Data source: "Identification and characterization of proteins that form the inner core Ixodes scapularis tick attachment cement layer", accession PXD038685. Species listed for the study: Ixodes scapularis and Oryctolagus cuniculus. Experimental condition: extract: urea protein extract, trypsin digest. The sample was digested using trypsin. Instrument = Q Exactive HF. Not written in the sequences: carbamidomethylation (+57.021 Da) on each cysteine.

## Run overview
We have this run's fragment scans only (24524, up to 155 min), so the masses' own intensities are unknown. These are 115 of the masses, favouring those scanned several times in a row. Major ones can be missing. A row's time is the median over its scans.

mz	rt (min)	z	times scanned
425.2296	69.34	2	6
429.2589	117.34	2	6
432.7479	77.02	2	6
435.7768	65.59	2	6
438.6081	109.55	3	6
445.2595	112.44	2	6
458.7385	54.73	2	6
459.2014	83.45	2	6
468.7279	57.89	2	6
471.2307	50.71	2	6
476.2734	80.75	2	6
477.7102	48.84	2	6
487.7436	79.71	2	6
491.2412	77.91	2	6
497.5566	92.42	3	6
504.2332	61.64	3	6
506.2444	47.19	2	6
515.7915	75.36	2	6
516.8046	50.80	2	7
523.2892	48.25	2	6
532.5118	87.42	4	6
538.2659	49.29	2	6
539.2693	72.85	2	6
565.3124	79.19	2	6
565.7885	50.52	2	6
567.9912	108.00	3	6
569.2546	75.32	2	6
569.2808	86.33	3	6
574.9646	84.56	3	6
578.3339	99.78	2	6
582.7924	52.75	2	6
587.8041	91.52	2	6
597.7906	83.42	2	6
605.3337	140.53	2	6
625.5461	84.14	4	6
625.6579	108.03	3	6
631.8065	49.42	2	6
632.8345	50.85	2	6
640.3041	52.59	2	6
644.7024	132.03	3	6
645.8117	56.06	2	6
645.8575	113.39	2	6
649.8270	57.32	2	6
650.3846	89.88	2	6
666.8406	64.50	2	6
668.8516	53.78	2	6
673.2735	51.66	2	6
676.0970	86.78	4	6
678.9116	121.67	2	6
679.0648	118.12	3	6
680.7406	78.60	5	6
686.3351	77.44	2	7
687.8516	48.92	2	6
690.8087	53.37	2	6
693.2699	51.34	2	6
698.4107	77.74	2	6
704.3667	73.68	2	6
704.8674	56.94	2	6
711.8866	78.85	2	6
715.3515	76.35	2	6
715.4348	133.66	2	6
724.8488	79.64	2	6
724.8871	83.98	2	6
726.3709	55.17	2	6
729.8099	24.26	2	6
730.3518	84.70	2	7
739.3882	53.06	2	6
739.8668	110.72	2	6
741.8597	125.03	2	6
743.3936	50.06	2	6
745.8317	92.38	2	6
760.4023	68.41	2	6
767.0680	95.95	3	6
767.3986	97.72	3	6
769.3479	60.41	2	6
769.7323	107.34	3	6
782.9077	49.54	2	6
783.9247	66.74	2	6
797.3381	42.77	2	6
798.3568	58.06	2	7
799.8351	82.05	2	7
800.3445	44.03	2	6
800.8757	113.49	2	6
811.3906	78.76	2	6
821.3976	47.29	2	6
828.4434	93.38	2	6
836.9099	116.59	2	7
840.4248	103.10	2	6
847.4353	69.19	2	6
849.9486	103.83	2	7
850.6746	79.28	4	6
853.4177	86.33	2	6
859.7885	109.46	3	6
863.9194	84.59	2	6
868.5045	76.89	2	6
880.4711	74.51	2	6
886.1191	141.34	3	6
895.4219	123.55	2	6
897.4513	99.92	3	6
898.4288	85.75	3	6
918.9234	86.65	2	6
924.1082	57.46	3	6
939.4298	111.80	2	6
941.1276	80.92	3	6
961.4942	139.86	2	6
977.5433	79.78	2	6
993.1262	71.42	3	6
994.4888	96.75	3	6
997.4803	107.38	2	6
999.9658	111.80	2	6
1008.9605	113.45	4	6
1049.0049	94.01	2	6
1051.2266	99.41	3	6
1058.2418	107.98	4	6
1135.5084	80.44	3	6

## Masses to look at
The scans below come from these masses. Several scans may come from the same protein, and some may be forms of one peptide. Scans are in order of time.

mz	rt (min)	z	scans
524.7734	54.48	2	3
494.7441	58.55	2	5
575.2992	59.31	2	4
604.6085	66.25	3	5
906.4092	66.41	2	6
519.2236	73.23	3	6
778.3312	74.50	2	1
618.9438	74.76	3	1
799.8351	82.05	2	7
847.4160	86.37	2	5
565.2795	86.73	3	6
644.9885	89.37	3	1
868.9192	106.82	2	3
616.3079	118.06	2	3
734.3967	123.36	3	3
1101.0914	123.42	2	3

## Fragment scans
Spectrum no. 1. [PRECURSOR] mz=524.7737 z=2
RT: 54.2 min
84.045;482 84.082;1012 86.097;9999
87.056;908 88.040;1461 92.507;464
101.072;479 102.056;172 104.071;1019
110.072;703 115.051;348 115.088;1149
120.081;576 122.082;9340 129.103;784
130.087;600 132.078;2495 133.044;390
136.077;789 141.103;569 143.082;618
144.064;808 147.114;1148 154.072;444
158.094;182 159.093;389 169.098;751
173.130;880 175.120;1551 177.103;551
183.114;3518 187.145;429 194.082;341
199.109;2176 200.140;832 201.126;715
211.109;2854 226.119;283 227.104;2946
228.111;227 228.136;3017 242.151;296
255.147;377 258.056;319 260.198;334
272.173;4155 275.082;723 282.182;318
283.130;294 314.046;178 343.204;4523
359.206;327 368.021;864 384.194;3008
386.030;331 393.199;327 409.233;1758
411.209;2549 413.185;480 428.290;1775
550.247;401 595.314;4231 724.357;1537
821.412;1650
Peak identities:
| m/z | ion |
|---|---|
| 175.120 | y1 +R |
| 272.173 | y2 +P |
| 409.233 | y3 +H |
| 595.314 | y4 +W |
| 724.357 | y5 +E |
| 821.412 | y6 +P |
| 411.209 | y6++ |
| 228.136 | b2 +LN |
| 158.094 | y1-NH3 |
| 255.147 | y2-NH3 |
| 211.109 | b2-NH3 |
| 200.140 | a2 |
| 199.109 | int. PE-CO |
| 227.104 | int. PE |
| 413.185 | int. PEW |
| 550.247 | int. PEWH |
| 84.045 | E-H2O immonium |
| 86.097 | L/I immonium |
| 87.056 | N immonium |
| 102.056 | E immonium |
| 110.072 | H immonium |
| 159.093 | W immonium |
Candidate: LNPEWHPR
Confidence: 0.99
Protein: Putative vitellogenin-2 (A0A4D5RG15)

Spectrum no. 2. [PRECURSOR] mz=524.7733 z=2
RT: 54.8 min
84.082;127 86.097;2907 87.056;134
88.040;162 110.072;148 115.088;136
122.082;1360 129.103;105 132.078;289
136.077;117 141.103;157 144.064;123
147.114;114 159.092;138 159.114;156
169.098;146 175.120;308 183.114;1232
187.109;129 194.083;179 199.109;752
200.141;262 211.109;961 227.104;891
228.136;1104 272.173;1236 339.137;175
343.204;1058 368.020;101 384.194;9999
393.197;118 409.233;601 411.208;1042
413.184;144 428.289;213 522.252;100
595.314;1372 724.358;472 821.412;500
Same precursor as scan 1. Shared peaks include that scan's b2, y1, y2, y3, y4, y5, y6 and y6++.
Peak identities:
| m/z | ion |
|---|---|
| 175.120 | y1 +R |
| 272.173 | y2 +P |
| 409.233 | y3 +H |
| 595.314 | y4 +W |
| 724.358 | y5 +E |
| 821.412 | y6 +P |
| 411.208 | y6++ |
| 228.136 | b2 +LN |
| 211.109 | b2-NH3 |
| 200.141 | a2 |
| 413.184 | int. PEW |
| 86.097 | L/I immonium |
| 87.056 | N immonium |
| 110.072 | H immonium |
| 159.092 | W immonium |
Candidate: LNPEWHPR
Confidence: 0.99
Protein: Putative vitellogenin-2 (A0A4D5RG15)

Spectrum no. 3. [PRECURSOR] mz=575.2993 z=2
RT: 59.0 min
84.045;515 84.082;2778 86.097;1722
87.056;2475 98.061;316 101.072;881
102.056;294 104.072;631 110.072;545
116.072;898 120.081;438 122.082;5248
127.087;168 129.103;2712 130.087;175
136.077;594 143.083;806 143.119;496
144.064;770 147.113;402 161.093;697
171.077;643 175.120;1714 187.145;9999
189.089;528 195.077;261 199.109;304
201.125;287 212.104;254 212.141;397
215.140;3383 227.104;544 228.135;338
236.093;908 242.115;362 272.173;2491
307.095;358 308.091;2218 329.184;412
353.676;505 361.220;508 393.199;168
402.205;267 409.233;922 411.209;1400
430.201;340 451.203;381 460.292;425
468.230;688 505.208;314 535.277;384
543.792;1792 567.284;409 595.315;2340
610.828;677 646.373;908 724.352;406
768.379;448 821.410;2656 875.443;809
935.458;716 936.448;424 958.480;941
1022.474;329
Against scan 1, this peptide measures about 101.05 Da heavier. Recurring here: scan 1's y1, y2, y3, y4, y5, y6 and y6++. Shifted by that mass: scan 1's b2 to 329.184 (b3 here).
Peak identities:
| m/z | ion |
|---|---|
| 175.120 | y1 +R |
| 272.173 | y2 +P |
| 409.233 | y3 +H |
| 595.315 | y4 +W |
| 724.352 | y5 +E |
| 821.410 | y6 +P |
| 411.209 | y6++ |
| 935.458 | y7 +N |
| 468.230 | y7++ |
| 215.140 | b2 +TL |
| 329.184 | b3 +N |
| 353.676 | y5-H2O++ |
| 402.205 | y6-H2O++ |
| 187.145 | a2 |
| 199.109 | int. PE-CO |
| 212.104 | int. NP |
| 227.104 | int. PE |
| 228.135 | int. LN |
| 84.045 | E-H2O immonium |
| 86.097 | L/I immonium |
| 87.056 | N immonium |
| 102.056 | E immonium |
| 110.072 | H immonium |
Candidate: TLNPEWHPR
Confidence: 0.99
Protein: Putative vitellogenin-2 (A0A4D5RG15)

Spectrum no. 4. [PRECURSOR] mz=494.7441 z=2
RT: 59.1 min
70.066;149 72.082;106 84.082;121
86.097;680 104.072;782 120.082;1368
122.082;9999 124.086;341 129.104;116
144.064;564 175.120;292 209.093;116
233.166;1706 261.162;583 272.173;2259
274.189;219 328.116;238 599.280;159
Peak identities:
| m/z | ion |
|---|---|
| 175.120 | y1 +R |
| 272.173 | y2 +P |
| 599.280 | y5 +PDD |
| 261.162 | b2 +FL |
| 233.166 | a2 |
| 328.116 | int. PDD |
| 70.066 | P immonium |
| 86.097 | L/I immonium |
| 120.082 | F immonium |
Candidate: FLEPDDPR
Confidence: 0.99
Protein: Putative vitellogenin-2 (A0A4D5RG15)

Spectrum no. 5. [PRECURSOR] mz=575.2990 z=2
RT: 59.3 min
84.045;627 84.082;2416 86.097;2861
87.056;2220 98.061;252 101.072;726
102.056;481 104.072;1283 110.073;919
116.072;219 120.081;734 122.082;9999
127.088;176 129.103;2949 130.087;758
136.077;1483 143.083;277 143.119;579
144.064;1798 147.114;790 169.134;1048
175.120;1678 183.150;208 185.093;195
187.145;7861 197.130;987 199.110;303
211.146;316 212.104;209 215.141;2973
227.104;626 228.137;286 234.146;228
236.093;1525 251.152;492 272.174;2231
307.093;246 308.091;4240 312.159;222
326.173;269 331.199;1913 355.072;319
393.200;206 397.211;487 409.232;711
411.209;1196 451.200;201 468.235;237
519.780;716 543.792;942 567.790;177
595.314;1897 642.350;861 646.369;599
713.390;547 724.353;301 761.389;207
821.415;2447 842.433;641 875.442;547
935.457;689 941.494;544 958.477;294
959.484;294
The same precursor as scan 3 and at about the same time. Shared peaks include that scan's y2, y3, y4, y5, y6, y6++, y7 and y7++.
Peak identities:
| m/z | ion |
|---|---|
| 175.120 | y1 +R |
| 272.174 | y2 +P |
| 409.232 | y3 +H |
| 595.314 | y4 +W |
| 724.353 | y5 +E |
| 821.415 | y6 +P |
| 411.209 | y6++ |
| 935.457 | y7 +N |
| 468.235 | y7++ |
| 215.141 | b2 +TL |
| 197.130 | b2-H2O |
| 312.159 | b3-NH3 |
| 187.145 | a2 |
| 84.045 | E-H2O immonium |
| 86.097 | L/I immonium |
| 87.056 | N immonium |
| 102.056 | E immonium |
| 110.073 | H immonium |
Candidate: TLNPEWHPR
Confidence: 0.99
Protein: Putative vitellogenin-2 (A0A4D5RG15)

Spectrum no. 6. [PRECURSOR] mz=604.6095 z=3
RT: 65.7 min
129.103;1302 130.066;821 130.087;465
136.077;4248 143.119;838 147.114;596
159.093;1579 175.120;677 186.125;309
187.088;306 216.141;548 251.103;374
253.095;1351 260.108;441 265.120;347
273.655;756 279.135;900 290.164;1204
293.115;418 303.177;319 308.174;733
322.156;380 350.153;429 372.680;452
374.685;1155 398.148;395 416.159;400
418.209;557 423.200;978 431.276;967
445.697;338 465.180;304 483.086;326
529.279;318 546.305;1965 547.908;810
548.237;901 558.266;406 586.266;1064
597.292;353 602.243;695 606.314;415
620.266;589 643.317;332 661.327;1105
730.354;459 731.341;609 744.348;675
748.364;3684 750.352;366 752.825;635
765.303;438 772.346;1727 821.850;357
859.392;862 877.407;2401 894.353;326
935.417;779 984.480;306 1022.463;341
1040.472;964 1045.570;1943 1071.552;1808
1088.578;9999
Peak identities:
| m/z | ion |
|---|---|
| 147.114 | y1 +K |
| 431.276 | y3 +RQ |
| 216.141 | y3++ |
| 546.305 | y4 +D |
| 273.655 | y4++ |
| 661.327 | y5 +D |
| 748.364 | y6 +S |
| 374.685 | y6++ |
| 877.407 | y7 +E |
| 1040.472 | y8 +Y |
| 752.825 | y11++ +DYW |
| 547.908 | y12+++ +H |
| 308.174 | b3 +GLH |
| 423.200 | b4 +D |
| 586.266 | b5 +Y |
| 772.346 | b6 +W |
| 935.417 | b7 +Y |
| 129.103 | y1-H2O |
| 130.087 | y1-NH3 |
| 529.279 | y4-NH3 |
| 643.317 | y5-H2O |
| 730.354 | y6-H2O |
| 731.341 | y6-NH3 |
| 859.392 | y7-H2O |
| 1022.463 | y8-H2O |
| 290.164 | b3-H2O |
| 143.119 | a2 |
| 558.266 | a5 |
| 744.348 | a6 |
| 253.095 | int. HD |
| 265.120 | int. YE-CO |
| 293.115 | int. YE |
| 322.156 | int. YW-CO |
| 350.153 | int. YW |
| 416.159 | int. HDY |
| 465.180 | int. DYW |
| 602.243 | int. HDYW |
| 136.077 | Y immonium |
| 159.093 | W immonium |
| 548.237 | y12+++ iso1 |
Candidate: GLHDYWYESDDRQK
Confidence: 0.99
Protein: Putative vitellogenin-2 (A0A4D5RG15)

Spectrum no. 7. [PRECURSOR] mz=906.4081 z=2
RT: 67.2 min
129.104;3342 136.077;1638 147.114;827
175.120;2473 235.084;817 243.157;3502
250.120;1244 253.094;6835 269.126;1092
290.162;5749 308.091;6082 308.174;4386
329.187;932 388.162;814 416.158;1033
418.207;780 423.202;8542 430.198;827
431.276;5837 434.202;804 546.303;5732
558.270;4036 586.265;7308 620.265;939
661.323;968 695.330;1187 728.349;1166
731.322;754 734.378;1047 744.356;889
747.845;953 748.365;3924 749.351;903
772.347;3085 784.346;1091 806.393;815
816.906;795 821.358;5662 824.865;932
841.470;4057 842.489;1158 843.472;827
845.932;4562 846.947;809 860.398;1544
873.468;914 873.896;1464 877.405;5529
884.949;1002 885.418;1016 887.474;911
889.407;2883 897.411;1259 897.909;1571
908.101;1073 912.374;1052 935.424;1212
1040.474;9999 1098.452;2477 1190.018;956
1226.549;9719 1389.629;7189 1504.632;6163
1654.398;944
The same neutral mass as scan 6, at another charge, but 2 min later. Recurring here: that scan's b7, y1, y3, y4, y5, y6, y7 and y8.
Peak identities:
| m/z | ion |
|---|---|
| 147.114 | y1 +K |
| 431.276 | y3 +RQ |
| 546.303 | y4 +D |
| 661.323 | y5 +D |
| 748.365 | y6 +S |
| 877.405 | y7 +E |
| 1040.474 | y8 +Y |
| 1226.549 | y9 +W |
| 1389.629 | y10 +Y |
| 1504.632 | y11 +D |
| 821.358 | y12++ +H |
| 308.174 | b3 +GLH |
| 423.202 | b4 +D |
| 586.265 | b5 +Y |
| 772.347 | b6 +W |
| 935.424 | b7 +Y |
| 129.104 | y1-H2O |
| 430.198 | y7-H2O++ |
| 290.162 | b3-H2O |
| 558.270 | a5 |
| 744.356 | a6 |
| 897.411 | p-H2O++ |
| 897.909 | p-NH3++ |
| 253.094 | int. HD |
| 416.158 | int. HDY |
| 136.077 | Y immonium |
Candidate: GLHDYWYESDDRQK
Confidence: 0.99
Protein: Putative vitellogenin-2 (A0A4D5RG15)

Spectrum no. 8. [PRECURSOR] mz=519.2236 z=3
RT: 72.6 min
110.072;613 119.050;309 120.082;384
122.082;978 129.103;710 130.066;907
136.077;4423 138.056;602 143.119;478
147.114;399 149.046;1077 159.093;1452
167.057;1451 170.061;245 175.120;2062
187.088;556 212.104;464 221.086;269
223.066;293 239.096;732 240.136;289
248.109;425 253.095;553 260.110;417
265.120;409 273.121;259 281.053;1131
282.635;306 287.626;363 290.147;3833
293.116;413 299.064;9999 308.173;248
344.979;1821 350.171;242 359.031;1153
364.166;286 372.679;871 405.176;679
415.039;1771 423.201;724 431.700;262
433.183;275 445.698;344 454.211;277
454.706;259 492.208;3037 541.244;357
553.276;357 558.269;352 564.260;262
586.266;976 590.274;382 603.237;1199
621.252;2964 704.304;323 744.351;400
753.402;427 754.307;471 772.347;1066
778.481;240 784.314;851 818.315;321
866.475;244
Against scan 7, this peptide measures about 256.15 Da lighter. Shared peaks include scan 7's b3, b4, b5 and b6. Moved by the same mass: that scan's y3 to 175.120 (y1 here), y4 to 290.147 (y2 here), y5 to 405.176 (y3 here), y6 to 492.208 (y4 here), y7 to 621.252 (y5 here).
Peak identities:
| m/z | ion |
|---|---|
| 175.120 | y1 +R |
| 290.147 | y2 +D |
| 405.176 | y3 +D |
| 492.208 | y4 +S |
| 621.252 | y5 +E |
| 784.314 | y6 +Y |
| 308.173 | b3 +GLH |
| 423.201 | b4 +D |
| 212.104 | b4++ |
| 586.266 | b5 +Y |
| 772.347 | b6 +W |
| 273.121 | y2-NH3 |
| 603.237 | y5-H2O |
| 143.119 | a2 |
| 558.269 | a5 |
| 744.351 | a6 |
| 253.095 | int. HD |
| 265.120 | int. YE-CO |
| 293.116 | int. YE |
| 110.072 | H immonium |
| 136.077 | Y immonium |
| 159.093 | W immonium |
Candidate: GLHDYWYESDDR
Confidence: 0.99
Protein: Putative vitellogenin-2 (A0A4D5RG15)

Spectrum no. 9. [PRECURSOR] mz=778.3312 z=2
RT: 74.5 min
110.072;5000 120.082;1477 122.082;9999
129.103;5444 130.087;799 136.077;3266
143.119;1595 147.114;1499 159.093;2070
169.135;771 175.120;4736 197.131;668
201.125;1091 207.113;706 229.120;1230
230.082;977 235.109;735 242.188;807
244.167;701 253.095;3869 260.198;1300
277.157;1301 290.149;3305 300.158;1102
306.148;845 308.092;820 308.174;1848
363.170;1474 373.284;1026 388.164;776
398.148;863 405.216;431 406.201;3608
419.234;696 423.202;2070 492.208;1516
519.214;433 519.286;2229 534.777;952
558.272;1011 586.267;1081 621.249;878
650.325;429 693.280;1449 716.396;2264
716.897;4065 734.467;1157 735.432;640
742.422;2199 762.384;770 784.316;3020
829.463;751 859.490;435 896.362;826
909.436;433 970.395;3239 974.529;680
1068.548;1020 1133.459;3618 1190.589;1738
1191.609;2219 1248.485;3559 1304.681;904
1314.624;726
Same neutral mass as scan 8, at another charge, but 2 min later. The peaks in common include that scan's b3, b4, b5, y1, y2, y4, y5 and y6.
Peak identities:
| m/z | ion |
|---|---|
| 175.120 | y1 +R |
| 290.149 | y2 +D |
| 492.208 | y4 +SD |
| 621.249 | y5 +E |
| 784.316 | y6 +Y |
| 970.395 | y7 +W |
| 1133.459 | y8 +Y |
| 1248.485 | y9 +D |
| 693.280 | y10++ +H |
| 308.174 | b3 +GLH |
| 423.202 | b4 +D |
| 586.267 | b5 +Y |
| 143.119 | a2 |
| 558.272 | a5 |
| 110.072 | H immonium |
| 136.077 | Y immonium |
| 159.093 | W immonium |
Candidate: GLHDYWYESDDR
Confidence: 0.99
Protein: Putative vitellogenin-2 (A0A4D5RG15)

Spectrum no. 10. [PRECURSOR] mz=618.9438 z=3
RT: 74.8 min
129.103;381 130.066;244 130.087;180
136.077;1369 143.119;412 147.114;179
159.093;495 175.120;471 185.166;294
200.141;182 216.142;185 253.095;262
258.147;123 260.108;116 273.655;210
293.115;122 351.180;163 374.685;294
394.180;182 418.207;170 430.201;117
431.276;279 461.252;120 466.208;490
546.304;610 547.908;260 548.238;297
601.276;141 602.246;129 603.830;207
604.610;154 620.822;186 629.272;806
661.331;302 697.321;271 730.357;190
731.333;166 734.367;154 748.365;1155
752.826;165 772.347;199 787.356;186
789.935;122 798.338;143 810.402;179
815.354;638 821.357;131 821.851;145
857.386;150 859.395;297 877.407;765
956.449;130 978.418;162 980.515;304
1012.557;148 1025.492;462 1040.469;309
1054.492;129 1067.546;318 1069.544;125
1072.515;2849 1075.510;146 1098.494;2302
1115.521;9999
Relative to scan 6, this peptide measures about 43.00 Da heavier. Recurring here: scan 6's y4++, y5, y6, y6++, y7, y8, y11++ and y12+++. Moved by the same mass: scan 6's b3 to 351.180, b4 to 466.208, b5 to 629.272, b6 to 815.354, b7 to 978.418.
Peak identities:
| m/z | ion |
|---|---|
| 147.114 | y1 +K |
| 431.276 | y3 +RQ |
| 216.142 | y3++ |
| 546.304 | y4 +D |
| 273.655 | y4++ |
| 661.331 | y5 +D |
| 748.365 | y6 +S |
| 374.685 | y6++ |
| 877.407 | y7 +E |
| 1040.469 | y8 +Y |
| 752.826 | y11++ +DYW |
| 821.357 | y12++ +H |
| 547.908 | y12+++ |
| 351.180 | b3 +(carb)-GLH |
| 466.208 | b4 +D |
| 629.272 | b5 +Y |
| 815.354 | b6 +W |
| 978.418 | b7 +Y |
| 129.103 | y1-H2O |
| 130.087 | y1-NH3 |
| 258.147 | y2-NH3 |
| 730.357 | y6-H2O |
| 731.333 | y6-NH3 |
| 859.395 | y7-H2O |
| 430.201 | y7-H2O++ |
| 601.276 | a5 |
| 787.356 | a6 |
| 136.077 | Y immonium |
| 159.093 | W immonium |
| 548.238 | y12+++ iso1 |
Candidate: (carb)-GLHDYWYESDDRQK
Confidence: 0.85
Other possibilities: other (confidence 0.15)
Protein: Putative vitellogenin-2 (A0A4D5RG15)

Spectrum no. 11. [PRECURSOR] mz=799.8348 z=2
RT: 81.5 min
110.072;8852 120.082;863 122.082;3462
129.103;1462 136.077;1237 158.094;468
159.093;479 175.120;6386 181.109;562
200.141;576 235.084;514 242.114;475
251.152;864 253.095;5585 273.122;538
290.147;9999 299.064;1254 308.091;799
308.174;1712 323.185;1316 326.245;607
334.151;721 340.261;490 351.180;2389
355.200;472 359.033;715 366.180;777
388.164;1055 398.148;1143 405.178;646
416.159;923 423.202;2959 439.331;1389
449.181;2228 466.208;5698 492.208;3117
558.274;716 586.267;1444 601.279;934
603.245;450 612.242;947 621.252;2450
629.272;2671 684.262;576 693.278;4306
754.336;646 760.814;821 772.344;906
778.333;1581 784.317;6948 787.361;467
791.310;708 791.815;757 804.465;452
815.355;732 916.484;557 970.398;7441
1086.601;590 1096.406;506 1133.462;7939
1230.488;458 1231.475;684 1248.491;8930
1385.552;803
Compared with scan 8, this peptide measures about 43.01 Da heavier. Shared peaks include scan 8's y1, y2, y3, y4, y5 and y6. Shifted by that mass: that scan's b3 to 351.180, b4 to 466.208, b5 to 629.272, b6 to 815.355.
Peak identities:
| m/z | ion |
|---|---|
| 175.120 | y1 +R |
| 290.147 | y2 +D |
| 405.178 | y3 +D |
| 492.208 | y4 +S |
| 621.252 | y5 +E |
| 784.317 | y6 +Y |
| 970.398 | y7 +W |
| 1133.462 | y8 +Y |
| 1248.491 | y9 +D |
| 1385.552 | y10 +H |
| 693.278 | y10++ |
| 351.180 | b3 +(carb)-GLH |
| 466.208 | b4 +D |
| 629.272 | b5 +Y |
| 815.355 | b6 +W |
| 158.094 | y1-NH3 |
| 273.122 | y2-NH3 |
| 603.245 | y5-H2O |
| 1230.488 | y9-H2O |
| 323.185 | a3 |
| 601.279 | a5 |
| 787.361 | a6 |
| 251.152 | int. LH |
| 253.095 | int. HD |
| 366.180 | int. LHD |
| 416.159 | int. HDY |
| 110.072 | H immonium |
| 136.077 | Y immonium |
| 159.093 | W immonium |
Candidate: (carb)-GLHDYWYESDDR
Confidence: 0.90
Protein: Putative vitellogenin-2 (A0A4D5RG15)

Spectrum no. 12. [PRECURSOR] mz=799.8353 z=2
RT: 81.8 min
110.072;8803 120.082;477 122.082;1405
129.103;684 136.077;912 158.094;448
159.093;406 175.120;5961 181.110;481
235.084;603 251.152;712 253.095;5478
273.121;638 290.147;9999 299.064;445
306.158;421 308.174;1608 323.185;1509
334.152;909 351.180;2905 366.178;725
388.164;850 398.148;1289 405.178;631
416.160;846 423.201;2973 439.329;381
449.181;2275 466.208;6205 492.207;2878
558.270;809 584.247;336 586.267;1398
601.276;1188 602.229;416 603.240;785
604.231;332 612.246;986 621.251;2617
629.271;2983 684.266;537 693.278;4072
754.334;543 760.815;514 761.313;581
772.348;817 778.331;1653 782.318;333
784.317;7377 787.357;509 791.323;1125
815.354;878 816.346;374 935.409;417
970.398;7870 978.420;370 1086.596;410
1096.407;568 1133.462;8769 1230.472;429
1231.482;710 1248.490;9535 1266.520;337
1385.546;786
The same precursor as scan 11 and at about the same time. The peaks in common include that scan's y4, y5, y6, y7, y8, y9, y10 and y10++.
Peak identities:
| m/z | ion |
|---|---|
| 175.120 | y1 +R |
| 290.147 | y2 +D |
| 405.178 | y3 +D |
| 492.207 | y4 +S |
| 621.251 | y5 +E |
| 784.317 | y6 +Y |
| 970.398 | y7 +W |
| 1133.462 | y8 +Y |
| 1248.490 | y9 +D |
| 1385.546 | y10 +H |
| 693.278 | y10++ |
| 351.180 | b3 +(carb)-GLH |
| 466.208 | b4 +D |
| 629.271 | b5 +Y |
| 815.354 | b6 +W |
| 978.420 | b7 +Y |
| 158.094 | y1-NH3 |
| 273.121 | y2-NH3 |
| 603.240 | y5-H2O |
| 604.231 | y5-NH3 |
| 1230.472 | y9-H2O |
| 684.266 | y10-H2O++ |
| 323.185 | a3 |
| 601.276 | a5 |
| 787.357 | a6 |
| 791.323 | p-NH3++ |
| 251.152 | int. LH |
| 253.095 | int. HD |
| 366.178 | int. LHD |
| 416.160 | int. HDY |
| 110.072 | H immonium |
| 136.077 | Y immonium |
| 159.093 | W immonium |
Candidate: (carb)-GLHDYWYESDDR
Confidence: 0.90
Protein: Putative vitellogenin-2 (A0A4D5RG15)

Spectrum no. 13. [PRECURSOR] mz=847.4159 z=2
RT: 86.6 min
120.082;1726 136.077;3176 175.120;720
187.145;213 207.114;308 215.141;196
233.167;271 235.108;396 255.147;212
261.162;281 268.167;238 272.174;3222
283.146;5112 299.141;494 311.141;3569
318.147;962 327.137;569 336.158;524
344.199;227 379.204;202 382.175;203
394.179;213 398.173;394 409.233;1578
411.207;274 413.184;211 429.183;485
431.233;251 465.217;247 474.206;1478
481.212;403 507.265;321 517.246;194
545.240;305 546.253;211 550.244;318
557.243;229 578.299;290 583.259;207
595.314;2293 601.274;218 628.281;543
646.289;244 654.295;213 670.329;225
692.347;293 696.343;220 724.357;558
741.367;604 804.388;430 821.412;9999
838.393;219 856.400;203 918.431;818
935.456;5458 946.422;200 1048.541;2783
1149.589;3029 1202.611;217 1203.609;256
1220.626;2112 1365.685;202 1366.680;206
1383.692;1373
Against scan 3, the neutral mass is about 544.23 Da heavier. Shared peaks include scan 3's y1, y2, y3, y4, y5, y6, y6++ and y7.
Peak identities:
| m/z | ion |
|---|---|
| 175.120 | y1 +R |
| 272.174 | y2 +P |
| 409.233 | y3 +H |
| 595.314 | y4 +W |
| 724.357 | y5 +E |
| 821.412 | y6 +P |
| 411.207 | y6++ |
| 935.456 | y7 +N |
| 1048.541 | y8 +L |
| 1149.589 | y9 +T |
| 1220.626 | y10 +A |
| 1383.692 | y11 +Y |
| 692.347 | y11++ |
| 311.141 | b2 +FY |
| 474.206 | b3 +Y |
| 545.240 | b4 +A |
| 646.289 | b5 +T |
| 255.147 | y2-NH3 |
| 804.388 | y6-NH3 |
| 918.431 | y7-NH3 |
| 1202.611 | y10-H2O |
| 1203.609 | y10-NH3 |
| 1365.685 | y11-H2O |
| 628.281 | b5-H2O |
| 741.367 | b6-H2O |
| 856.400 | b7-NH3 |
| 283.146 | a2 |
| 517.246 | a4 |
| 187.145 | int. TL-CO |
| 207.114 | int. YA-CO |
| 215.141 | int. TL |
| 235.108 | int. YA |
| 299.141 | int. YY-CO |
| 318.147 | int. YAT-H2O |
| 327.137 | int. YY |
| 336.158 | int. YAT |
| 398.173 | int. YYA |
| 413.184 | int. PEW |
| 550.244 | int. PEWH |
| 120.082 | F immonium |
| 136.077 | Y immonium |
| 1366.680 | y11-H2O iso1 |
Candidate: FYYATLNPEWHPR
Confidence: 0.99
Protein: Putative vitellogenin-2 (A0A4D5RG15)

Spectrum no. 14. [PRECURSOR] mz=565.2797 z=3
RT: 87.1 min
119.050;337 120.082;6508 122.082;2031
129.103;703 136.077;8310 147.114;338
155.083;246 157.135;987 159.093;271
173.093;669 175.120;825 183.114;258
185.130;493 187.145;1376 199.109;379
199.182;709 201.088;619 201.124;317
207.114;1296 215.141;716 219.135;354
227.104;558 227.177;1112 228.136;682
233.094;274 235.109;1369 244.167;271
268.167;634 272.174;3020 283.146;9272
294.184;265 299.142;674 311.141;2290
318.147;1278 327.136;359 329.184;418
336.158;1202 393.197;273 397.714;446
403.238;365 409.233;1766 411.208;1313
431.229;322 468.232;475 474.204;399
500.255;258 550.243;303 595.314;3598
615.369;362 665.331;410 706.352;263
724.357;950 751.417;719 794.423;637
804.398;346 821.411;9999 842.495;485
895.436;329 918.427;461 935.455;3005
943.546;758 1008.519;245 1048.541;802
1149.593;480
Same neutral mass as scan 13, in a different charge state and at about the same time. Recurring here: scan 13's y3, y4, y5, y6, y6++, y7, y8 and y9.
Peak identities:
| m/z | ion |
|---|---|
| 175.120 | y1 +R |
| 272.174 | y2 +P |
| 409.233 | y3 +H |
| 595.314 | y4 +W |
| 724.357 | y5 +E |
| 821.411 | y6 +P |
| 411.208 | y6++ |
| 935.455 | y7 +N |
| 468.232 | y7++ |
| 1048.541 | y8 +L |
| 1149.593 | y9 +T |
| 311.141 | b2 +FY |
| 474.204 | b3 +Y |
| 706.352 | y5-H2O |
| 918.427 | y7-NH3 |
| 283.146 | a2 |
| 155.083 | int. AT-H2O |
| 173.093 | int. AT |
| 187.145 | int. TL-CO |
| 199.109 | int. PE-CO |
| 207.114 | int. YA-CO |
| 215.141 | int. TL |
| 227.104 | int. PE |
| 228.136 | int. LN |
| 235.109 | int. YA |
| 299.142 | int. YY-CO |
| 318.147 | int. YAT-H2O |
| 327.136 | int. YY |
| 329.184 | int. TLN |
| 336.158 | int. YAT |
| 550.243 | int. PEWH |
| 120.082 | F immonium |
| 136.077 | Y immonium |
| 159.093 | W immonium |
Candidate: FYYATLNPEWHPR
Confidence: 0.99
Protein: Putative vitellogenin-2 (A0A4D5RG15)

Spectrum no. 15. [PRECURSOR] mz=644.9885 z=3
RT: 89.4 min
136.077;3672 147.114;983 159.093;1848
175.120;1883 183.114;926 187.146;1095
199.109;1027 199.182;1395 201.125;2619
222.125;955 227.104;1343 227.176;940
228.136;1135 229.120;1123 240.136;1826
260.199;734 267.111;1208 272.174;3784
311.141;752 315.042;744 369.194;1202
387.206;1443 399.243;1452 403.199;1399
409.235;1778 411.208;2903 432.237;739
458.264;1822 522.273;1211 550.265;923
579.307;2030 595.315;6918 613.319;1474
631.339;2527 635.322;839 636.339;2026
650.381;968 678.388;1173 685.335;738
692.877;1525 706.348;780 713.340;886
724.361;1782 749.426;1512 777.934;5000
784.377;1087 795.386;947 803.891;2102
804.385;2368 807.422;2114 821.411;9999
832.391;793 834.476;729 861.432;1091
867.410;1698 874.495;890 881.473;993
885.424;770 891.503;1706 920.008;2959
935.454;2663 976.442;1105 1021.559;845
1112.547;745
Relative to scan 14, this peptide measures about 239.13 Da heavier. The peaks in common include scan 14's y1, y2, y3, y4, y5, y6, y6++ and y7. Shifted by that mass: scan 14's b2 to 550.265 (b4 here), b3 to 713.340 (b5 here).
Peak identities:
| m/z | ion |
|---|---|
| 175.120 | y1 +R |
| 272.174 | y2 +P |
| 409.235 | y3 +H |
| 595.315 | y4 +W |
| 724.361 | y5 +E |
| 821.411 | y6 +P |
| 411.208 | y6++ |
| 935.454 | y7 +N |
| 240.136 | b2 +(pyro)-QK |
| 387.206 | b3 +F |
| 550.265 | b4 +Y |
| 713.340 | b5 +Y |
| 784.377 | b6 +A |
| 885.424 | b7 +T |
| 1112.547 | b9 +LN |
| 706.348 | y5-H2O |
| 804.385 | y6-NH3 |
| 222.125 | b2-H2O |
| 369.194 | b3-H2O |
| 867.410 | b7-H2O |
| 522.273 | a4 |
| 685.335 | a5 |
| 199.109 | int. PE-CO |
| 227.104 | int. PE |
| 228.136 | int. LN |
| 311.141 | int. FY |
| 136.077 | Y immonium |
| 159.093 | W immonium |
Candidate: (pyro)-QKFYYATLNPEWHPR
Confidence: 0.99
Protein: Putative vitellogenin-2 (A0A4D5RG15)

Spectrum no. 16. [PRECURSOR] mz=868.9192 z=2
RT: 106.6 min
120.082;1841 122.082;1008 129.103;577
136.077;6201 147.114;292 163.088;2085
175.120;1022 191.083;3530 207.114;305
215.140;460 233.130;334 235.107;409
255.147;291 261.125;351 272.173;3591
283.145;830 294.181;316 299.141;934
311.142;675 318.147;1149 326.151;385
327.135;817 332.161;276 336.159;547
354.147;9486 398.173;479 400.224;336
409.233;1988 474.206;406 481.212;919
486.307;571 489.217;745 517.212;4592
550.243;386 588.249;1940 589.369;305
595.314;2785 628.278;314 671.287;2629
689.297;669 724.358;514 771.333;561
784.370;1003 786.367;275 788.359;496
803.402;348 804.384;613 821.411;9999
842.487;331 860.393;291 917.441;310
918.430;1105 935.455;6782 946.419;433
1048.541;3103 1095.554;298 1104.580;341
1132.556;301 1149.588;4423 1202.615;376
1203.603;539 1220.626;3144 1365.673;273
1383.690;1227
Compared with scan 14, this peptide measures about 43.01 Da heavier. The peaks in common include scan 14's y2, y3, y4, y5, y6, y7, y8 and y9. Shifted by that mass: scan 14's b2 to 354.147, b3 to 517.212.
Peak identities:
| m/z | ion |
|---|---|
| 175.120 | y1 +R |
| 272.173 | y2 +P |
| 409.233 | y3 +H |
| 595.314 | y4 +W |
| 724.358 | y5 +E |
| 821.411 | y6 +P |
| 935.455 | y7 +N |
| 1048.541 | y8 +L |
| 1149.588 | y9 +T |
| 1220.626 | y10 +A |
| 1383.690 | y11 +Y |
| 191.083 | b1 +(carb)-F |
| 354.147 | b2 +Y |
| 517.212 | b3 +Y |
| 588.249 | b4 +A |
| 689.297 | b5 +T |
| 255.147 | y2-NH3 |
| 803.402 | y6-H2O |
| 804.384 | y6-NH3 |
| 917.441 | y7-H2O |
| 918.430 | y7-NH3 |
| 1132.556 | y9-NH3 |
| 1202.615 | y10-H2O |
| 1203.603 | y10-NH3 |
| 1365.673 | y11-H2O |
| 671.287 | b5-H2O |
| 784.370 | b6-H2O |
| 163.088 | a1 |
| 326.151 | a2 |
| 489.217 | a3 |
| 207.114 | int. YA-CO |
| 215.140 | int. TL |
| 235.107 | int. YA |
| 299.141 | int. YY-CO |
| 318.147 | int. YAT-H2O |
| 327.135 | int. YY |
| 336.159 | int. YAT |
| 398.173 | int. YYA |
| 400.224 | int. ATLN |
| 550.243 | int. PEWH |
| 120.082 | F immonium |
| 136.077 | Y immonium |
Candidate: (carb)-FYYATLNPEWHPR
Confidence: 0.90
Protein: Putative vitellogenin-2 (A0A4D5RG15)

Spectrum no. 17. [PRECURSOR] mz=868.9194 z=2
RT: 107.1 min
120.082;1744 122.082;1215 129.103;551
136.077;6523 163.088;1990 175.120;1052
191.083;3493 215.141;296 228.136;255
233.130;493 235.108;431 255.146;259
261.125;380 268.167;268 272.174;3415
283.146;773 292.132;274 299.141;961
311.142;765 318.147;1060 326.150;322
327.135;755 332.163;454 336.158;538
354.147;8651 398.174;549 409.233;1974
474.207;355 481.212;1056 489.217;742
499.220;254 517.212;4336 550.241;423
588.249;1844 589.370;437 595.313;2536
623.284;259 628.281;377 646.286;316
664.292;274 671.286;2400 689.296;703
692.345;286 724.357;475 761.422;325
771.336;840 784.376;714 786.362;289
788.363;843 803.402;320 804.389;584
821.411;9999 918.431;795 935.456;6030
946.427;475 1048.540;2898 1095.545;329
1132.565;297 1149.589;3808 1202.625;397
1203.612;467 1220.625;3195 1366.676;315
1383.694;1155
The same precursor as scan 16. Shared peaks include scan 16's y4, y5, y6, y7, y8, y9, y10 and y11.
Peak identities:
| m/z | ion |
|---|---|
| 175.120 | y1 +R |
| 272.174 | y2 +P |
| 409.233 | y3 +H |
| 595.313 | y4 +W |
| 724.357 | y5 +E |
| 821.411 | y6 +P |
| 935.456 | y7 +N |
| 1048.540 | y8 +L |
| 1149.589 | y9 +T |
| 1220.625 | y10 +A |
| 1383.694 | y11 +Y |
| 692.345 | y11++ |
| 191.083 | b1 +(carb)-F |
| 354.147 | b2 +Y |
| 517.212 | b3 +Y |
| 588.249 | b4 +A |
| 689.296 | b5 +T |
| 255.146 | y2-NH3 |
| 803.402 | y6-H2O |
| 804.389 | y6-NH3 |
| 918.431 | y7-NH3 |
| 1132.565 | y9-NH3 |
| 1202.625 | y10-H2O |
| 671.286 | b5-H2O |
| 784.376 | b6-H2O |
| 163.088 | a1 |
| 326.150 | a2 |
| 489.217 | a3 |
| 215.141 | int. TL |
| 228.136 | int. LN |
| 235.108 | int. YA |
| 299.141 | int. YY-CO |
| 318.147 | int. YAT-H2O |
| 327.135 | int. YY |
| 336.158 | int. YAT |
| 398.174 | int. YYA |
| 499.220 | int. YYAT |
| 550.241 | int. PEWH |
| 120.082 | F immonium |
| 136.077 | Y immonium |
Candidate: (carb)-FYYATLNPEWHPR
Confidence: 0.90
Protein: Putative vitellogenin-2 (A0A4D5RG15)

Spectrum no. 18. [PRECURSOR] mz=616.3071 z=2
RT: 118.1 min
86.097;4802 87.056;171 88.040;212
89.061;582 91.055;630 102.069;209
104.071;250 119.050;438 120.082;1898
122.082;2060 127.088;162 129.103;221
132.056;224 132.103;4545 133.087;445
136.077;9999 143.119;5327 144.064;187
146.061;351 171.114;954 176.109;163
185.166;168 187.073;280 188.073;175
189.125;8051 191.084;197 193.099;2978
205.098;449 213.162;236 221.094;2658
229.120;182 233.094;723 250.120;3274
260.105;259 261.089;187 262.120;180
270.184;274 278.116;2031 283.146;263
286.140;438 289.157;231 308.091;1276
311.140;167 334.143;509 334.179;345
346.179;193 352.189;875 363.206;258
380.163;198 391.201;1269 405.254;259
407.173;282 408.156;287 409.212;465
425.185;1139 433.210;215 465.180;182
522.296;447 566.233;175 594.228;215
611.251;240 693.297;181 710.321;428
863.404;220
Peak identities:
| m/z | ion |
|---|---|
| 132.103 | y1 +L |
| 189.125 | y2 +G |
| 352.189 | y3 +Y |
| 409.212 | y4 +G |
| 522.296 | y5 +L |
| 278.116 | b2 +NY |
| 425.185 | b3 +F |
| 611.251 | b5 +GE |
| 710.321 | b6 +V |
| 171.114 | y2-H2O |
| 334.179 | y3-H2O |
| 391.201 | y4-H2O |
| 260.105 | b2-H2O |
| 261.089 | b2-NH3 |
| 407.173 | b3-H2O |
| 408.156 | b3-NH3 |
| 465.180 | b4-NH3 |
| 594.228 | b5-NH3 |
| 693.297 | b6-NH3 |
| 863.404 | b8-NH3 |
| 87.056 | a1 |
| 250.120 | a2 |
| 185.166 | int. VL-CO |
| 187.073 | int. GE |
| 193.099 | int. GY-CO |
| 205.098 | int. FG |
| 213.162 | int. VL |
| 221.094 | int. GY |
| 229.120 | int. EV |
| 270.184 | int. VLG |
| 283.146 | int. YF-CO |
| 286.140 | int. GEV |
| 311.140 | int. YF |
| 334.143 | int. FGE |
| 433.210 | int. FGEV |
| 86.097 | L/I immonium |
| 120.082 | F immonium |
| 136.077 | Y immonium |
Candidate: NYFGEVLGYGL
Confidence: 0.99
Protein: Putative vitellogenin-2 (A0A4D5RG15)

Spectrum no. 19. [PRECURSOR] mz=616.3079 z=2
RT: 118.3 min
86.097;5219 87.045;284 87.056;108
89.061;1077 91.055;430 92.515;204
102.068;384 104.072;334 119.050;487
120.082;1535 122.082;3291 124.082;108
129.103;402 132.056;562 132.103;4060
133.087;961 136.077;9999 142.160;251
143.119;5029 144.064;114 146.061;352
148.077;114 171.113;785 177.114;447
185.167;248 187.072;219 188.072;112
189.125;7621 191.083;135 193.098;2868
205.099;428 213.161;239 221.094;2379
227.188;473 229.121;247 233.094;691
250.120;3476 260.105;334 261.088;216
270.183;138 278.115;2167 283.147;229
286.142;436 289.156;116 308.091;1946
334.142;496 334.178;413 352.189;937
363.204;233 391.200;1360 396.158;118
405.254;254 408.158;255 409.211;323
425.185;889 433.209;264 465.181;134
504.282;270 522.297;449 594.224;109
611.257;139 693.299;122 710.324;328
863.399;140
Same precursor as scan 18 and at about the same time. The peaks in common include that scan's b2, b3, b6, y1, y2, y3, y4 and y5.
Peak identities:
| m/z | ion |
|---|---|
| 132.103 | y1 +L |
| 189.125 | y2 +G |
| 352.189 | y3 +Y |
| 409.211 | y4 +G |
| 522.297 | y5 +L |
| 278.115 | b2 +NY |
| 425.185 | b3 +F |
| 710.324 | b6 +GEV |
| 171.113 | y2-H2O |
| 334.178 | y3-H2O |
| 391.200 | y4-H2O |
| 260.105 | b2-H2O |
| 261.088 | b2-NH3 |
| 408.158 | b3-NH3 |
| 465.181 | b4-NH3 |
| 594.224 | b5-NH3 |
| 693.299 | b6-NH3 |
| 863.399 | b8-NH3 |
| 87.056 | a1 |
| 250.120 | a2 |
| 185.167 | int. VL-CO |
| 187.072 | int. GE |
| 193.098 | int. GY-CO |
| 205.099 | int. FG |
| 213.161 | int. VL |
| 221.094 | int. GY |
| 229.121 | int. EV |
| 270.183 | int. VLG |
| 286.142 | int. GEV |
| 334.142 | int. FGE |
| 433.209 | int. FGEV |
| 86.097 | L/I immonium |
| 120.082 | F immonium |
| 136.077 | Y immonium |
Candidate: NYFGEVLGYGL
Confidence: 0.99
Protein: Putative vitellogenin-2 (A0A4D5RG15)

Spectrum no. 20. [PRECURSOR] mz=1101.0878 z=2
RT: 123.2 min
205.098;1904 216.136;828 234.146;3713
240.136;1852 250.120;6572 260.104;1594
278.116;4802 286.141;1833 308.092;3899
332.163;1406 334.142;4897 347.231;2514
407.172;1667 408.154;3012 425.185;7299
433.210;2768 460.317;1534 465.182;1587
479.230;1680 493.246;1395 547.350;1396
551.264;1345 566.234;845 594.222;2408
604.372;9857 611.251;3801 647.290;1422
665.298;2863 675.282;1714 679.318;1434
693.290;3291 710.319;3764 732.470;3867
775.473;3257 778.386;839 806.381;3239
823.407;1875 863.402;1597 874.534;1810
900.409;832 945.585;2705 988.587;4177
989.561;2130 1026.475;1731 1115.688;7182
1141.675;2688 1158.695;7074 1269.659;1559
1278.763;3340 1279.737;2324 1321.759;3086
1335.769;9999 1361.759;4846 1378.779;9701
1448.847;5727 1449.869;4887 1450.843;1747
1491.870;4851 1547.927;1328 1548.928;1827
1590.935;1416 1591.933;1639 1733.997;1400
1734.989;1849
Relative to scan 19, the neutral mass is about 969.56 Da heavier. The peaks in common include that scan's b2, b3 and b6. Moved by the same mass: scan 19's y2 to 1158.695 (y11 here), y3 to 1321.759 (y12 here), y4 to 1378.779 (y13 here), y5 to 1491.870 (y14 here).
Peak identities:
| m/z | ion |
|---|---|
| 234.146 | y2 +SK |
| 347.231 | y3 +L |
| 460.317 | y4 +L |
| 547.350 | y5 +S |
| 604.372 | y6 +G |
| 775.473 | y7 +K(carb) |
| 988.587 | y9 +NV |
| 1158.695 | y11 +GL |
| 1321.759 | y12 +Y |
| 1378.779 | y13 +G |
| 1491.870 | y14 +L |
| 1590.935 | y15 +V |
| 278.116 | b2 +NY |
| 425.185 | b3 +F |
| 611.251 | b5 +GE |
| 710.319 | b6 +V |
| 823.407 | b7 +L |
| 216.136 | y2-H2O |
| 1141.675 | y11-NH3 |
| 1361.759 | y13-NH3 |
| 260.104 | b2-H2O |
| 407.172 | b3-H2O |
| 408.154 | b3-NH3 |
| 465.182 | b4-NH3 |
| 594.222 | b5-NH3 |
| 693.290 | b6-NH3 |
| 806.381 | b7-NH3 |
| 863.402 | b8-NH3 |
| 1026.475 | b9-NH3 |
| 250.120 | a2 |
| 205.098 | int. FG |
| 286.141 | int. GEV |
| 334.142 | int. FGE |
| 433.210 | int. FGEV |
| 1591.933 | y15 iso1 |
Candidate: NYFGEVLGYGLNVK(carb)GSLLSK
Confidence: 0.90
Protein: Putative vitellogenin-2 (A0A4D5RG15)

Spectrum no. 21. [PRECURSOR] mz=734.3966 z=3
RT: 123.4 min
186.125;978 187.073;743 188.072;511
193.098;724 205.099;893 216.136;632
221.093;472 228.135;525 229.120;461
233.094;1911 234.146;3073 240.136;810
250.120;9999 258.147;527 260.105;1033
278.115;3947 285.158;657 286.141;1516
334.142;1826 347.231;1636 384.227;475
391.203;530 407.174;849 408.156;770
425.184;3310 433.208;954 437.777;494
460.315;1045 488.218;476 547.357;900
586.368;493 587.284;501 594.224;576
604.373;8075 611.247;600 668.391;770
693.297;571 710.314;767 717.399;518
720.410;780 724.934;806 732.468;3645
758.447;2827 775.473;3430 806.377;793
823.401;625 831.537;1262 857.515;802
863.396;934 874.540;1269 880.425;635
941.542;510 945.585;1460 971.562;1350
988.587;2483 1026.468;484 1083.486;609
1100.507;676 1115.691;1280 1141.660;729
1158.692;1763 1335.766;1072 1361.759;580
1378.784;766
The same neutral mass as scan 20, at another charge and at about the same time. Recurring here: that scan's y2, y3, y4, y6, y7, y9, y11 and y13.
Peak identities:
| m/z | ion |
|---|---|
| 234.146 | y2 +SK |
| 347.231 | y3 +L |
| 460.315 | y4 +L |
| 604.373 | y6 +GS |
| 775.473 | y7 +K(carb) |
| 874.540 | y8 +V |
| 437.777 | y8++ |
| 988.587 | y9 +N |
| 1158.692 | y11 +GL |
| 1378.784 | y13 +GY |
| 278.115 | b2 +NY |
| 425.184 | b3 +F |
| 611.247 | b5 +GE |
| 710.314 | b6 +V |
| 823.401 | b7 +L |
| 880.425 | b8 +G |
| 1100.507 | b10 +YG |
| 216.136 | y2-H2O |
| 758.447 | y7-NH3 |
| 857.515 | y8-NH3 |
| 971.562 | y9-NH3 |
| 1141.660 | y11-NH3 |
| 1361.759 | y13-NH3 |
| 260.105 | b2-H2O |
| 407.174 | b3-H2O |
| 408.156 | b3-NH3 |
| 594.224 | b5-NH3 |
| 693.297 | b6-NH3 |
| 806.377 | b7-NH3 |
| 863.396 | b8-NH3 |
| 1026.468 | b9-NH3 |
| 1083.486 | b10-NH3 |
| 250.120 | a2 |
| 187.073 | int. GE |
| 193.098 | int. GY-CO |
| 205.099 | int. FG |
| 221.093 | int. GY |
| 228.135 | int. LN |
| 229.120 | int. EV |
| 240.136 | int. GSL-H2O |
| 258.147 | int. GSL |
| 285.158 | int. GLN |
| 286.141 | int. GEV |
| 334.142 | int. FGE |
| 384.227 | int. GLNV |
| 391.203 | int. LGYG |
| 433.208 | int. FGEV |
Candidate: NYFGEVLGYGLNVK(carb)GSLLSK
Confidence: 0.90
Protein: Putative vitellogenin-2 (A0A4D5RG15)

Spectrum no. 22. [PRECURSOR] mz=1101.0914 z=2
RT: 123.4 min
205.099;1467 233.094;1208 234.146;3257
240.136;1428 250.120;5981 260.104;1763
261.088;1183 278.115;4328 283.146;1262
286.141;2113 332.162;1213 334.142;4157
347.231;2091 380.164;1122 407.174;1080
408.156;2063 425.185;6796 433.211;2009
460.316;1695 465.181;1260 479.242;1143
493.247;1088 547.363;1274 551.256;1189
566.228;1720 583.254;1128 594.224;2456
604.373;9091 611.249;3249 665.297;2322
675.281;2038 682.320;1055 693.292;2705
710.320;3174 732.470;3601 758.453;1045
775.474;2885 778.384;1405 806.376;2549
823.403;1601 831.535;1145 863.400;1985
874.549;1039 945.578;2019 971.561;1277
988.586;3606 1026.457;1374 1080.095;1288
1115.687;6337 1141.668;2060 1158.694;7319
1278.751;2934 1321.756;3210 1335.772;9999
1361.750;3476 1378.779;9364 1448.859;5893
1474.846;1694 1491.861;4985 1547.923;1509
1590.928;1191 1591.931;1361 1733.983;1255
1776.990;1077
The same neutral mass as scan 21, at another charge and at about the same time. Recurring here: scan 21's y3, y4, y6, y7, y8, y9, y11 and y13.
Peak identities:
| m/z | ion |
|---|---|
| 234.146 | y2 +SK |
| 347.231 | y3 +L |
| 460.316 | y4 +L |
| 604.373 | y6 +GS |
| 775.474 | y7 +K(carb) |
| 874.549 | y8 +V |
| 988.586 | y9 +N |
| 1158.694 | y11 +GL |
| 1321.756 | y12 +Y |
| 1378.779 | y13 +G |
| 1491.861 | y14 +L |
| 1590.928 | y15 +V |
| 1776.990 | y17 +GE |
| 278.115 | b2 +NY |
| 425.185 | b3 +F |
| 611.249 | b5 +GE |
| 710.320 | b6 +V |
| 823.403 | b7 +L |
| 971.561 | y9-NH3 |
| 1141.668 | y11-NH3 |
| 1361.750 | y13-NH3 |
| 1474.846 | y14-NH3 |
| 260.104 | b2-H2O |
| 261.088 | b2-NH3 |
| 407.174 | b3-H2O |
| 408.156 | b3-NH3 |
| 465.181 | b4-NH3 |
| 594.224 | b5-NH3 |
| 693.292 | b6-NH3 |
| 806.376 | b7-NH3 |
| 863.400 | b8-NH3 |
| 1026.457 | b9-NH3 |
| 250.120 | a2 |
| 583.254 | a5 |
| 682.320 | a6 |
| 205.099 | int. FG |
| 286.141 | int. GEV |
| 334.142 | int. FGE |
| 433.211 | int. FGEV |
| 1591.931 | y15 iso1 |
Candidate: NYFGEVLGYGLNVK(carb)GSLLSK
Confidence: 0.90
Protein: Putative vitellogenin-2 (A0A4D5RG15)

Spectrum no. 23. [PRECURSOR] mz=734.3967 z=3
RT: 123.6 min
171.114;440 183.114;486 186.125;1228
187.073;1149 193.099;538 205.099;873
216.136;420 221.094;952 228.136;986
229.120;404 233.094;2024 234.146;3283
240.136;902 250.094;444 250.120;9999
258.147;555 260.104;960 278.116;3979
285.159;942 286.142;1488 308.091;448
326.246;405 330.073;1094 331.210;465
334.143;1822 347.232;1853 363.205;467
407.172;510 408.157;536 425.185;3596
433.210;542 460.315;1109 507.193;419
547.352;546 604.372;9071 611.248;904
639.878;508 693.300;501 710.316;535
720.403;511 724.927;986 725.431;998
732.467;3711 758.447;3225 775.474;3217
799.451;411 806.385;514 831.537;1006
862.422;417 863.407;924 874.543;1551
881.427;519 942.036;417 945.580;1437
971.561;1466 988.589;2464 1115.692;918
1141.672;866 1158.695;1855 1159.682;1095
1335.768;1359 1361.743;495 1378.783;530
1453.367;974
The same neutral mass as scan 22, in a different charge state and at about the same time. The peaks in common include scan 22's y3, y4, y6, y7, y8, y9, y11 and y13.
Peak identities:
| m/z | ion |
|---|---|
| 234.146 | y2 +SK |
| 347.232 | y3 +L |
| 460.315 | y4 +L |
| 547.352 | y5 +S |
| 604.372 | y6 +G |
| 775.474 | y7 +K(carb) |
| 874.543 | y8 +V |
| 988.589 | y9 +N |
| 1158.695 | y11 +GL |
| 1378.783 | y13 +GY |
| 278.116 | b2 +NY |
| 425.185 | b3 +F |
| 611.248 | b5 +GE |
| 710.316 | b6 +V |
| 216.136 | y2-H2O |
| 758.447 | y7-NH3 |
| 971.561 | y9-NH3 |
| 1141.672 | y11-NH3 |
| 1361.743 | y13-NH3 |
| 260.104 | b2-H2O |
| 407.172 | b3-H2O |
| 408.157 | b3-NH3 |
| 693.300 | b6-NH3 |
| 806.385 | b7-NH3 |
| 862.422 | b8-H2O |
| 863.407 | b8-NH3 |
| 250.120 | a2 |
| 171.114 | int. LG |
| 187.073 | int. GE |
| 193.099 | int. GY-CO |
| 205.099 | int. FG |
| 221.094 | int. GY |
| 228.136 | int. LN |
| 229.120 | int. EV |
| 240.136 | int. GSL-H2O |
| 258.147 | int. GSL |
| 285.159 | int. GLN |
| 286.142 | int. GEV |
| 334.143 | int. FGE |
| 433.210 | int. FGEV |
Candidate: NYFGEVLGYGLNVK(carb)GSLLSK
Confidence: 0.90
Protein: Putative vitellogenin-2 (A0A4D5RG15)

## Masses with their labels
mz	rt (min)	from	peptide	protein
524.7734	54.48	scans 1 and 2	LNPEWHPR	Putative vitellogenin-2 (A0A4D5RG15)
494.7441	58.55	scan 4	FLEPDDPR	Putative vitellogenin-2 (A0A4D5RG15)
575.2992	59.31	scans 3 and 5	TLNPEWHPR	Putative vitellogenin-2 (A0A4D5RG15)
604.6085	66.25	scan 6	GLHDYWYESDDRQK	Putative vitellogenin-2 (A0A4D5RG15)
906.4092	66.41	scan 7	GLHDYWYESDDRQK	Putative vitellogenin-2 (A0A4D5RG15)
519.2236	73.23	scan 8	GLHDYWYESDDR	Putative vitellogenin-2 (A0A4D5RG15)
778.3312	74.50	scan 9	GLHDYWYESDDR	Putative vitellogenin-2 (A0A4D5RG15)
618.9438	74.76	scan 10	(carb)-GLHDYWYESDDRQK	Putative vitellogenin-2 (A0A4D5RG15)
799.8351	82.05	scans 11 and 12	(carb)-GLHDYWYESDDR	Putative vitellogenin-2 (A0A4D5RG15)
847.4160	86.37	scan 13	FYYATLNPEWHPR	Putative vitellogenin-2 (A0A4D5RG15)
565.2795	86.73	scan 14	FYYATLNPEWHPR	Putative vitellogenin-2 (A0A4D5RG15)
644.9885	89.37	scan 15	(pyro)-QKFYYATLNPEWHPR	Putative vitellogenin-2 (A0A4D5RG15)
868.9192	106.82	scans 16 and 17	(carb)-FYYATLNPEWHPR	Putative vitellogenin-2 (A0A4D5RG15)
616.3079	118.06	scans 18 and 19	NYFGEVLGYGL	Putative vitellogenin-2 (A0A4D5RG15)
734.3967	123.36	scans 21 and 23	NYFGEVLGYGLNVK(carb)GSLLSK	Putative vitellogenin-2 (A0A4D5RG15)
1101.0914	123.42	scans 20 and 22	NYFGEVLGYGLNVK(carb)GSLLSK	Putative vitellogenin-2 (A0A4D5RG15)

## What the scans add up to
- Scans 1, 2, 3, 4, 5, 6, 7, 8, 9, 10, 11, 12, 13, 14, 15, 16, 17, 18, 19, 20, 21, 22 and 23: 9 peptides of Putative vitellogenin-2 (A0A4D5RG15). These scans cover residues 981-1000, 1005-1031 and 1056-1063 of its 1537 residues.